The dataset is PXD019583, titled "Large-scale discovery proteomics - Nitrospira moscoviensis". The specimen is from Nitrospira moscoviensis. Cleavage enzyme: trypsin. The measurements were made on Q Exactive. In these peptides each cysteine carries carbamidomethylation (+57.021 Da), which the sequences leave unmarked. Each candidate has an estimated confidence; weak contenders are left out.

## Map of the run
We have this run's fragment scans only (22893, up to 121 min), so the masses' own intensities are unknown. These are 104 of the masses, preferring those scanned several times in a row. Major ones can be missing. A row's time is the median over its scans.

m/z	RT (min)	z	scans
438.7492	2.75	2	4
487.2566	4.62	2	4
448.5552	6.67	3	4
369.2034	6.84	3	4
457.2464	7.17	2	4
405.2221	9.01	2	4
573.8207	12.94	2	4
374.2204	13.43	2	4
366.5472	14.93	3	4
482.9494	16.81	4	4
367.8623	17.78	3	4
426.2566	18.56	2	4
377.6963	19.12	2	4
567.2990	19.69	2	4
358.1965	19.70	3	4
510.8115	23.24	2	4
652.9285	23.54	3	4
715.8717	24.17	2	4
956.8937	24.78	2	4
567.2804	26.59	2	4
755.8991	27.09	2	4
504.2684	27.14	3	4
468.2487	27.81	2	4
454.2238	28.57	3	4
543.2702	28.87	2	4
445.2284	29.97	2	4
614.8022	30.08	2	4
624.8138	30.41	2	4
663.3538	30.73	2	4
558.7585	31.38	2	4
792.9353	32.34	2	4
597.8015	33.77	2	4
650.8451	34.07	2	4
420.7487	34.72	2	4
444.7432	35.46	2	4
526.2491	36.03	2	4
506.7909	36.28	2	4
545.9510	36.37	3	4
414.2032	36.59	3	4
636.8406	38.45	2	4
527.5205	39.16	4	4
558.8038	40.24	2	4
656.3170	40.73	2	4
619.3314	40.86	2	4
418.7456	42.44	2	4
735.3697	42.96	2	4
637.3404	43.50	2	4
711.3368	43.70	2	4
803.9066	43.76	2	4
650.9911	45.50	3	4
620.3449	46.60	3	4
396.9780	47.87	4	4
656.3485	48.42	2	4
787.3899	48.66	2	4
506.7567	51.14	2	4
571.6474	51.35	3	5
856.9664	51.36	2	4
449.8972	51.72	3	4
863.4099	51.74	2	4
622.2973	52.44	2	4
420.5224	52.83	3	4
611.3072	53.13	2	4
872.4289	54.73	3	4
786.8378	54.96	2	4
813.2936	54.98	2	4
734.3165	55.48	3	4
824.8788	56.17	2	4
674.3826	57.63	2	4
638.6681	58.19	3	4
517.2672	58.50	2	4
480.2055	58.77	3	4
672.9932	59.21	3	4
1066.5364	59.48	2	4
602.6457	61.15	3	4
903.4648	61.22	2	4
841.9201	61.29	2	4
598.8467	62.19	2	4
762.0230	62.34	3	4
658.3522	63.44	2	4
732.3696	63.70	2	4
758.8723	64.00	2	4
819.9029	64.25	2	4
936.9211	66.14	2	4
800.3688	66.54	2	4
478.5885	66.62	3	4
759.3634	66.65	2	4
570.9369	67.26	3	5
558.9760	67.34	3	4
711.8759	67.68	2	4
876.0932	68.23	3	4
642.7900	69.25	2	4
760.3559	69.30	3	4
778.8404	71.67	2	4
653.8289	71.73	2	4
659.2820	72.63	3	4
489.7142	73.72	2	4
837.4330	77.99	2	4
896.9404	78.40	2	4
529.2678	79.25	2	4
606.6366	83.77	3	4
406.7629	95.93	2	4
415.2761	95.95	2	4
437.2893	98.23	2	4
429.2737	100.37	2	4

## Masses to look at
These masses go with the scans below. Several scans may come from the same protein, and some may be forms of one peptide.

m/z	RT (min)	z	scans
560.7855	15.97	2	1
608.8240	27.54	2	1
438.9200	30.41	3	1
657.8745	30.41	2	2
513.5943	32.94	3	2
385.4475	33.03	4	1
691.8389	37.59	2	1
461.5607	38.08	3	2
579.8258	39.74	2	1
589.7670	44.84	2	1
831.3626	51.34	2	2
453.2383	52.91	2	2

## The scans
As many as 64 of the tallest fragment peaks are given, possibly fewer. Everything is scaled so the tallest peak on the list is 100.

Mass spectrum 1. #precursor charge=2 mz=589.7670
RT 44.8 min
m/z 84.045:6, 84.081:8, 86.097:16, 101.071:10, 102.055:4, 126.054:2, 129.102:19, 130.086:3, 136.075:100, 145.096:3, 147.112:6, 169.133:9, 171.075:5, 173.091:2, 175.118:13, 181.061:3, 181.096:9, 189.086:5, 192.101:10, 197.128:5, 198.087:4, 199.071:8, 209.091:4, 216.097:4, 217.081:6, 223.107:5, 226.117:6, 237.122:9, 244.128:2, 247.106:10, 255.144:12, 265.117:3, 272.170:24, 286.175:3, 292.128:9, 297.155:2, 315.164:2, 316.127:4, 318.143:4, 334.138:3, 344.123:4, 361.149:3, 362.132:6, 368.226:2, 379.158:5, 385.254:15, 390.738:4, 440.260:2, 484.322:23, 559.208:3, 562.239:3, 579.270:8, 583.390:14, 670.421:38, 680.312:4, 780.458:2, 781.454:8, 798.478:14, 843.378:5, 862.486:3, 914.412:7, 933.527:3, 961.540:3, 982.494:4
Assigned peaks: 136.075: Imm-Y | 175.118: y1+ | 247.106: b2-H2O+ | 237.122: a2+ | 579.270: y4+ | 914.412: y7+ | 843.378: y6+ | 680.312: y5+ | 318.143: b3-H2O+ | 562.239: y4-NH3+ | 265.117: b2+
Possible identities:
- YTAYTPCFR [confident]
Source protein: Serine--tRNA ligase (serS, A0A0K2GAW0)
Further peaks fit a co-eluting peptide: ESYQSVVLPR (2+), giving 217.081: b2+ | 272.170: y2+ | 385.254: y3+ | 484.322: y4+ | 583.390: y5+ | 670.421: y6+ | 798.478: y7+ | 961.540: y8+

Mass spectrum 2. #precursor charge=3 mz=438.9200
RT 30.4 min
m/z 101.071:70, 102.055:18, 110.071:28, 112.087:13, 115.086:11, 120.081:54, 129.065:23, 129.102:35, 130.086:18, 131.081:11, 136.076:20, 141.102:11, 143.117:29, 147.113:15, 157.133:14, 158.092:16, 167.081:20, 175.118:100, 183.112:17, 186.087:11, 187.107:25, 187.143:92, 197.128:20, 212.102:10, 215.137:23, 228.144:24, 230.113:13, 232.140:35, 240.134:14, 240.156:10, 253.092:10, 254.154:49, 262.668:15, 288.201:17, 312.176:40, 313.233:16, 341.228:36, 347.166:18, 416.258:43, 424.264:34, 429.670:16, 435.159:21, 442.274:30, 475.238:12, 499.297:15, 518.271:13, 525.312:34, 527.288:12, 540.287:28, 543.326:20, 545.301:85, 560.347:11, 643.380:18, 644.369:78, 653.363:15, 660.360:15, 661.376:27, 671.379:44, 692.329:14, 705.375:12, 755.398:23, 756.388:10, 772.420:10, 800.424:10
Assigned peaks: 175.118: y1+ | 545.301: y4+ | 644.369: y5+ | 101.071: Imm-Q | 671.379: b6+ | 416.258: y3+ | 341.228: b3+ | 525.312: b5-H2O+ | 424.264: b4-H2O+ | 442.274: b4+ | 228.144: b2+ | 755.398: y6-NH3+ | 543.326: b5+ | 102.055: Imm-E | 288.201: y2+ | 313.233: a3+ | 158.092: y1-NH3+ | 653.363: b6-H2O+ | 112.087: Imm-R-NH3 | 527.288: y4-H2O+ | 772.420: y6+
Possible identities:
- RALTTQVEQLR [confident]
Source protein: Serine--tRNA ligase (serS, A0A0K2GAW0)

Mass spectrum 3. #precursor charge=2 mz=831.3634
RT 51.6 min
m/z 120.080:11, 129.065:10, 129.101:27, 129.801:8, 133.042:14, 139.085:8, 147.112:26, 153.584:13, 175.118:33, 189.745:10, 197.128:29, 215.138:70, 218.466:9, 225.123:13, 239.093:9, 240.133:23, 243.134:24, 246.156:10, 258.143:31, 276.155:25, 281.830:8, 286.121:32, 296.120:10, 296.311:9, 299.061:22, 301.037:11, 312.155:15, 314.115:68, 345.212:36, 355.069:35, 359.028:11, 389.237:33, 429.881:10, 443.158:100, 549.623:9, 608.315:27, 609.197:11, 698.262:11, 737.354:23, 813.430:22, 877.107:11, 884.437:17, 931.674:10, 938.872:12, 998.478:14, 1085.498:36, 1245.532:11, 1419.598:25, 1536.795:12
Assigned peaks: 215.138: a2+ | 1085.498: y9+ | 175.118: y1+ | 608.315: y5+ | 1419.598: y12+ | 243.134: b2+ | 737.354: y6+ | 884.437: y7+ | 312.155: b3-H2O+ | 133.042: Imm-C(cam) | 998.478: y8+ | 225.123: b2-H2O+ | 1245.532: y10+ | 120.080: Imm-F | 246.156: y2+
Possible identities:
- EISSCSNFESFQAR [confident]
Source protein: Serine--tRNA ligase (serS, A0A0K2GAW0)

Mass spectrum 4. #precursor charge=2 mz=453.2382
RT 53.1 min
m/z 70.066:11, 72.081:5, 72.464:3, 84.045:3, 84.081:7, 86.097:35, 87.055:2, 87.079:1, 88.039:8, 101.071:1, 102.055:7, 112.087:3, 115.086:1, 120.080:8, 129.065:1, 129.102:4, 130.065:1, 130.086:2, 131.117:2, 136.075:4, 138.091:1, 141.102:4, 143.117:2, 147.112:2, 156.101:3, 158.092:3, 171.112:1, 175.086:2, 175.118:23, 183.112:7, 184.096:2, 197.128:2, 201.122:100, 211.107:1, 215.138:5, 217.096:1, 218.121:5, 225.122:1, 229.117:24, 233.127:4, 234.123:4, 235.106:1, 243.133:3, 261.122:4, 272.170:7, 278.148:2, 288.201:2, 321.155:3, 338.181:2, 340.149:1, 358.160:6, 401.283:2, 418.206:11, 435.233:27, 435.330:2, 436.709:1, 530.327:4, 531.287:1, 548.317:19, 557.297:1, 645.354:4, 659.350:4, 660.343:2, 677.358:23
Assigned peaks: 201.122: a2+ | 86.097: Imm-L/I | 435.233: y3+ | 229.117: b2+ | 677.358: y5+ | 175.118: y1+ | 548.317: y4+ | 418.206: y3-NH3+ | 70.066: Imm-P | 88.039: a1+ | 102.055: Imm-E | 358.160: b3+ | 215.138: LE-CO internal | 136.075: Imm-Y | 659.350: y5-H2O+ | 233.127: PY-CO internal | 261.122: PY internal | 84.045: Imm-E-H2O | 112.087: Imm-R-NH3 | 158.092: y1-NH3+ | 243.133: LE internal | 321.155: y2-NH3+ | 338.181: y2+ | 211.107: b2-H2O+ | 340.149: b3-H2O+ | 531.287: y4-NH3+ | 225.122: LE-H2O internal
Possible identities:
- DLELPYR [confident]
Source protein: Serine--tRNA ligase (serS, A0A0K2GAW0)

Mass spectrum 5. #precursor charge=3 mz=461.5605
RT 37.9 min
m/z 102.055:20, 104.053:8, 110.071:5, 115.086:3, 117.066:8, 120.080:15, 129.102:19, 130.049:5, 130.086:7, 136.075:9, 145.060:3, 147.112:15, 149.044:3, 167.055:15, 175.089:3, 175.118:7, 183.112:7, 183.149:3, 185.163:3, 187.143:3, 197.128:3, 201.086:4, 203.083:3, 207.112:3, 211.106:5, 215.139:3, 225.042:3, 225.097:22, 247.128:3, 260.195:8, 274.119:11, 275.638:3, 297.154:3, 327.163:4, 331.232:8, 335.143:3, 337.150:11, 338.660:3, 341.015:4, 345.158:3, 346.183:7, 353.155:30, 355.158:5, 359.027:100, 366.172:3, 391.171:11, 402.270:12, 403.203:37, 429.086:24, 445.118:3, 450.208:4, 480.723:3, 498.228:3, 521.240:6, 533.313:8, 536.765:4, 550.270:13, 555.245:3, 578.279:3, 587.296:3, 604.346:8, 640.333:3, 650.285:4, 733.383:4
Assigned peaks: 353.155: b3+ | 225.097: b2+ | 102.055: Imm-E | 129.102: y1-H2O+ | 147.112: y1+ | 402.270: y4+ | 274.119: AMA internal | 104.053: Imm-M | 260.195: y2+ | 604.346: y6+ | 331.232: y3+ | 533.313: y5+ | 130.086: y1-NH3+ | 521.240: b5+ | 110.071: Imm-H | 733.383: y7+ | 650.285: b6+ | 450.208: b4+ | 335.143: b3-H2O+ | 345.158: AMAA internal | 297.154: QPA internal
Possible identities:
- SHQPAEEAMAALK [confident]
Source protein: Serine--tRNA ligase (serS, A0A0K2GAW0)

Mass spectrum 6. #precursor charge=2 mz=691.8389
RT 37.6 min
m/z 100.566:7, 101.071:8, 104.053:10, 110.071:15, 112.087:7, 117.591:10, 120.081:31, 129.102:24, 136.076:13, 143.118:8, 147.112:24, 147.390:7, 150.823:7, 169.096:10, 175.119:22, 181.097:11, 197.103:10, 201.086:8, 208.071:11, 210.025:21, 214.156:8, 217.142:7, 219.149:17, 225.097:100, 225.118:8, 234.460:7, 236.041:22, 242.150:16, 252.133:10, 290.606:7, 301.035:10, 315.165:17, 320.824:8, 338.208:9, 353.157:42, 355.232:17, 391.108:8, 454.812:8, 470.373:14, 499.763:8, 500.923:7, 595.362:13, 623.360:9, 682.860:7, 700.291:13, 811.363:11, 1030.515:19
Same neutral mass as scan 5, in a different charge state and at about the same time. The peaks in common include scan 5's b2+, b3+ and y1+.
Assigned peaks: 225.097: b2+ | 353.157: b3+ | 129.102: y1-H2O+ | 147.112: y1+ | 1030.515: y10+ | 110.071: Imm-H | 197.103: a2+ | 104.053: Imm-M | 101.071: Imm-Q
Possible identities:
- SHQPAEEAMAALK [probable]
Source protein: Serine--tRNA ligase (serS, A0A0K2GAW0)

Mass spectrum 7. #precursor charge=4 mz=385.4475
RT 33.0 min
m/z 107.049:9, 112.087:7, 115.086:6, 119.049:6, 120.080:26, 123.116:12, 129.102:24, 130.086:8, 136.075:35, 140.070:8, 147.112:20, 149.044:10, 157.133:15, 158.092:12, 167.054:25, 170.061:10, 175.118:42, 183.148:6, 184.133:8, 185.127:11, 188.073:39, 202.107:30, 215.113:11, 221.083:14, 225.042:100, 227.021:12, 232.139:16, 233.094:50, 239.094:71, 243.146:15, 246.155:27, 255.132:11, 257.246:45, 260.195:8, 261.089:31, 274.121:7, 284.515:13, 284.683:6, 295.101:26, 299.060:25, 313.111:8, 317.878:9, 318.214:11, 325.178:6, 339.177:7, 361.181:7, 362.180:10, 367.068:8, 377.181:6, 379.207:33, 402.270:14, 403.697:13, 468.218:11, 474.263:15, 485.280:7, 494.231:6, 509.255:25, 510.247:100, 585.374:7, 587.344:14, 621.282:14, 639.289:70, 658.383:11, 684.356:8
Relative to scan 5, this peptide measures about 156.10 Da heavier. The peaks in common include scan 5's y1+, y2+ and y4+. Shifted by that mass: that scan's b3+ to 509.255 (b4+ here).
Assigned peaks: 509.255: b4+ | 129.102: y1-H2O+ | 147.112: y1+ | 402.270: y4+ | 403.697: b7++ | 255.132: b4++ | 468.218: b8++ | 130.086: y1-NH3+ | 260.195: y2+ | 339.177: b6++ | 112.087: Imm-R-NH3
Possible identities:
- RSHQPAEEAMAALK [probable]
Source protein: Serine--tRNA ligase (serS, A0A0K2GAW0)

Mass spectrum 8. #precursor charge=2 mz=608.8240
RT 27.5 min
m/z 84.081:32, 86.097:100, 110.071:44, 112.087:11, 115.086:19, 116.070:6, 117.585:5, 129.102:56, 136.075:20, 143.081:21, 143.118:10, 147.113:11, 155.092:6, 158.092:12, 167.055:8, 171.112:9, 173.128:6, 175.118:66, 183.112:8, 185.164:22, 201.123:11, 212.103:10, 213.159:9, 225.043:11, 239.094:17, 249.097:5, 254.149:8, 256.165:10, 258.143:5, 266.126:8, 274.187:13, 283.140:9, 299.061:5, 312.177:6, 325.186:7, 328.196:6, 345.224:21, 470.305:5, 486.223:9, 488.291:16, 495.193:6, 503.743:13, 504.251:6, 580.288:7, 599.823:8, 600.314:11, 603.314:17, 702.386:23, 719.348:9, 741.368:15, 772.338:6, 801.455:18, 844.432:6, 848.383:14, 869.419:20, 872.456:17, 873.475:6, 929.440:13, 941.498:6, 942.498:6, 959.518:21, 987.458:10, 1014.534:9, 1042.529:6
Assigned peaks: 86.097: Imm-L/I | 175.118: y1+ | 185.164: a2+ | 345.224: y3+ | 848.383: y7+ | 929.440: b8+ | 158.092: y1-NH3+ | 112.087: Imm-R-NH3 | 600.314: parent-NH3++ | 987.458: y8-NH3+ | 213.159: b2+ | 719.348: y6+ | 1014.534: a9+ | 599.823: parent-H2O++ | 328.196: y3-NH3+ | 1042.529: b9+
Possible identities:
- VLRENMEGLR [confident]
Source protein: Serine--tRNA ligase (serS, A0A0K2GAW0)
Further peaks fit a co-eluting peptide: AALSAVVDNAKR (2+), giving 143.081: b2+ | 256.165: b3+ | 488.291: y4+ | 603.314: y5+ | 702.386: y6+ | 801.455: y7+ | 959.518: y9+

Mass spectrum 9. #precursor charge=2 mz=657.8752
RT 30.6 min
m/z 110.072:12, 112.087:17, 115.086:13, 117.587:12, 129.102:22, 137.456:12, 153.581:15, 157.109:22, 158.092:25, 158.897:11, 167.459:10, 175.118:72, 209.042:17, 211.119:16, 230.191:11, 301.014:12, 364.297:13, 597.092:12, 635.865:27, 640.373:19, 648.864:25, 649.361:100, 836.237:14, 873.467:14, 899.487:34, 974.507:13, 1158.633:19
Assigned peaks: 649.361: parent-NH3++ | 175.118: y1+ | 899.487: b8+ | 158.092: y1-NH3+ | 648.864: parent-H2O++ | 1158.633: y10+ | 112.087: Imm-R-NH3 | 211.119: b2-NH3+ | 873.467: y7+ | 974.507: y8+
Possible identities:
- RALTTQVEQLR [confident]
Source protein: Serine--tRNA ligase (serS, A0A0K2GAW0)

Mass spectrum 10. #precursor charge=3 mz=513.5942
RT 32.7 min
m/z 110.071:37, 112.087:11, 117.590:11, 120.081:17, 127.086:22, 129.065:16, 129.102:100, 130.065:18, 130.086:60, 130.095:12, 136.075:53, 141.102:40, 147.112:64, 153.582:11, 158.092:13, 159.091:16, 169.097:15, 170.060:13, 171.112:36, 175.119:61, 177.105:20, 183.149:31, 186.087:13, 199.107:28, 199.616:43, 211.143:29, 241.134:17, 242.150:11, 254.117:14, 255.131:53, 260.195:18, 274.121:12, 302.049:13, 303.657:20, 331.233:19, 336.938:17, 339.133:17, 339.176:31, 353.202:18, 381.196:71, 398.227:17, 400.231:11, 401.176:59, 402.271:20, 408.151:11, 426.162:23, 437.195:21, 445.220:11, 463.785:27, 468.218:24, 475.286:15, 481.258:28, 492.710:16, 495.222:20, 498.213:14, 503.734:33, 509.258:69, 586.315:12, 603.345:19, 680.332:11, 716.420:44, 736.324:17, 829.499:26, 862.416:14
The same neutral mass as scan 7, in a different charge state and at about the same time. The peaks in common include scan 7's b4+, b4++, b6++, b8++, y1+, y2+ and y4+.
Assigned peaks: 129.102: y1-H2O+ | 381.196: b3+ | 509.258: b4+ | 147.112: y1+ | 130.086: y1-NH3+ | 255.131: b4++ | 110.071: Imm-H | 503.734: b9++ | 339.176: b6++ | 481.258: a4+ | 468.218: b8++ | 303.657: b5++ | 495.222: b9-NH3++ | 402.271: y4+ | 331.233: y3+ | 260.195: y2+ | 353.202: a3+ | 498.213: PAEEA internal | 274.121: AMA internal | 112.087: Imm-R-NH3
Possible identities:
- RSHQPAEEAMAALK [confident]
Source protein: Serine--tRNA ligase (serS, A0A0K2GAW0)

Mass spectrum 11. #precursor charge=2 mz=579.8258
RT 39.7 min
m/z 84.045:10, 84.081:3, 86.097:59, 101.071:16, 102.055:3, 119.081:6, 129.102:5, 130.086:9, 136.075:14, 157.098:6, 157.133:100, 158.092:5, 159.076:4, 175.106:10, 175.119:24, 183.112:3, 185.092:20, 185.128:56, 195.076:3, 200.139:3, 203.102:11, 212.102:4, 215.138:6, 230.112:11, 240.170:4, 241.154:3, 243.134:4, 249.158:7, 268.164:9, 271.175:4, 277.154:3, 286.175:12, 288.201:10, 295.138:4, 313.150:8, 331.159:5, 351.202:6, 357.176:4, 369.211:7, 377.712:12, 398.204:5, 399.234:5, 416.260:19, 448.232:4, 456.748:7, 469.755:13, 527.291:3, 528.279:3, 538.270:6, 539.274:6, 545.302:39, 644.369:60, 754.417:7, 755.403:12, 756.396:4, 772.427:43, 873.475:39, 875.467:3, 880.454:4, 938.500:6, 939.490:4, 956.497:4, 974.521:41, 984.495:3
Compared with scan 9, this peptide measures about 156.10 Da lighter. Recurring here: that scan's y1+, y7+ and y8+.
Assigned peaks: 157.133: a2+ | 644.369: y5+ | 86.097: Imm-L/I | 185.128: b2+ | 772.427: y6+ | 974.521: y8+ | 545.302: y4+ | 873.475: y7+ | 175.119: y1+ | 185.092: TT-H2O internal | 416.260: y3+ | 101.071: Imm-Q | 755.403: y6-NH3+ | 286.175: b3+ | 377.712: y6-H2O++ | 203.102: TT internal | 230.112: TQ internal | 84.045: Imm-E-H2O | 175.106: TT-CO internal | 288.201: y2+ | 268.164: b3-H2O+ | 313.150: TTQ-H2O internal | 369.211: b4-H2O+ | 754.417: y6-H2O+ | 215.138: LT internal | 158.092: y1-NH3+ | 331.159: TTQ internal | 399.234: y3-NH3+ | 271.175: y2-NH3+ | 212.102: TQ-H2O internal | 357.176: QVE internal | 527.291: y4-H2O+ | 528.279: y4-NH3+ | 102.055: Imm-E
Possible identities:
- ALTTQVEQLR [confident]
Source protein: Serine--tRNA ligase (serS, A0A0K2GAW0)

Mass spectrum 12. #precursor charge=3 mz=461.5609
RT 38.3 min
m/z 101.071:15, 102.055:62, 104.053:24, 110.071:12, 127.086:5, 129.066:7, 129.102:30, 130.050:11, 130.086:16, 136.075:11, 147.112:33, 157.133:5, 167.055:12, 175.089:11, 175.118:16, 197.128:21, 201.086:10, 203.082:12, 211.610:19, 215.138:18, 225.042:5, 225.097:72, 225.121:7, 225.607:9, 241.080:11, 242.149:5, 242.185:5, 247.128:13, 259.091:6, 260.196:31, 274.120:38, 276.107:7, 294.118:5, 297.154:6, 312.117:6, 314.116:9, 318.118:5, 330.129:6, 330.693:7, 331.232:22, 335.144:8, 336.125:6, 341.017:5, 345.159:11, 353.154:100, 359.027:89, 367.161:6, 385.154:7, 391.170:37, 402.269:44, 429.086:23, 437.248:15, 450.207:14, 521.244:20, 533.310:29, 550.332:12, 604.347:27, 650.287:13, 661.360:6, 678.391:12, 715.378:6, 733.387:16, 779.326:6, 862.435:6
Same precursor as scan 5 and at about the same time. The peaks in common include scan 5's b6+, y1+, y2+, y3+, y4+, y5+, y6+ and y7+.
Assigned peaks: 353.154: b3+ | 225.097: b2+ | 102.055: Imm-E | 402.269: y4+ | 274.120: AMA internal | 147.112: y1+ | 260.196: y2+ | 129.102: y1-H2O+ | 533.310: y5+ | 604.347: y6+ | 104.053: Imm-M | 331.232: y3+ | 521.244: b5+ | 733.387: y7+ | 130.086: y1-NH3+ | 101.071: Imm-Q | 450.207: b4+ | 650.287: b6+ | 203.082: AM internal | 110.071: Imm-H | 241.080: EE-H2O internal | 175.089: AM-CO internal | 345.159: AMAA internal | 201.086: AE internal | 225.607: b4++ | 335.144: b3-H2O+ | 330.129: AEE internal | 336.125: b3-NH3+ | 297.154: QPA internal | 862.435: y8+ | 715.378: y7-H2O+ | 779.326: b7+ | 259.091: EE internal | 312.117: AEE-H2O internal | 242.185: y2-H2O+
Possible identities:
- SHQPAEEAMAALK [confident]
Source protein: Serine--tRNA ligase (serS, A0A0K2GAW0)

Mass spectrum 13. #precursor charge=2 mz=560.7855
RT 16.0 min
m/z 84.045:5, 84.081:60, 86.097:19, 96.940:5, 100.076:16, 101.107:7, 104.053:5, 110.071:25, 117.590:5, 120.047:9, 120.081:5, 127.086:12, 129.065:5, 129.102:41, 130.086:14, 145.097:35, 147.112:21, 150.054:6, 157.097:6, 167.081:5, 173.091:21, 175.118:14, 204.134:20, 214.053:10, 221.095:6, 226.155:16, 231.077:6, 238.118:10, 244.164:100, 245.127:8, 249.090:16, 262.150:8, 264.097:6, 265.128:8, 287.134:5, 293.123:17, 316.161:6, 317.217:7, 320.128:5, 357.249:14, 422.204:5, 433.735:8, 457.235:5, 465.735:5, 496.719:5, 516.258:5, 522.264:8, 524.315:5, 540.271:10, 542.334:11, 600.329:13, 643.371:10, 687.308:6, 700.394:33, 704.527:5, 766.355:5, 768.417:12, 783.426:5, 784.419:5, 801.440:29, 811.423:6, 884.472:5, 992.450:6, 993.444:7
Assigned peaks: 244.164: y2+ | 84.081: Imm-K-NH3 | 129.102: y1-H2O+ | 145.097: a2+ | 700.394: y7+ | 801.440: y8+ | 173.091: b2+ | 147.112: y1+ | 86.097: Imm-L/I | 226.155: y2-H2O+ | 249.090: TM(+15.99) internal | 130.086: y1-NH3+ | 357.249: y3+ | 542.334: y5+ | 643.371: y6+ | 101.107: Imm-K | 221.095: TM(+15.99)-CO internal | 231.077: TM(+15.99)-H2O internal | 465.735: y9-H2O++ | 104.053: Imm-M | 783.426: y8-H2O+ | 320.128: b3+ | 516.258: y10-H2O++ | 287.134: TGQ internal | 84.045: Imm-Q-NH3 | 784.419: y8-NH3+
Possible identities:
- ATM(+15.99)TGTGQLPK [confident]
Source protein: Serine--tRNA ligase (serS, A0A0K2GAW0)

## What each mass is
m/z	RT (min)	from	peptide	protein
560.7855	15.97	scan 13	ATM(+15.99)TGTGQLPK	serS
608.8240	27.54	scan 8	VLRENMEGLR	serS
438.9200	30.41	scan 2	RALTTQVEQLR	serS
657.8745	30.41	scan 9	RALTTQVEQLR	serS
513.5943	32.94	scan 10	RSHQPAEEAMAALK	serS
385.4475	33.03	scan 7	RSHQPAEEAMAALK	serS
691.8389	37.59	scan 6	SHQPAEEAMAALK	serS
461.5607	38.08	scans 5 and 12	SHQPAEEAMAALK	serS
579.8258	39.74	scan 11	ALTTQVEQLR	serS
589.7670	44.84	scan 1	YTAYTPCFR	serS
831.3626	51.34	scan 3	EISSCSNFESFQAR	serS
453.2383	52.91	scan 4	DLELPYR	serS

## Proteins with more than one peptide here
- Scans 1, 2, 3, 4, 5, 6, 7, 8, 9, 10, 11, 12 and 13: 9 peptides of Serine--tRNA ligase (serS, A0A0K2GAW0). These scans cover residues 6-15, 38-48, 63-76, 202-212, 253-261, 311-317 and 348-361 of its 428 residues.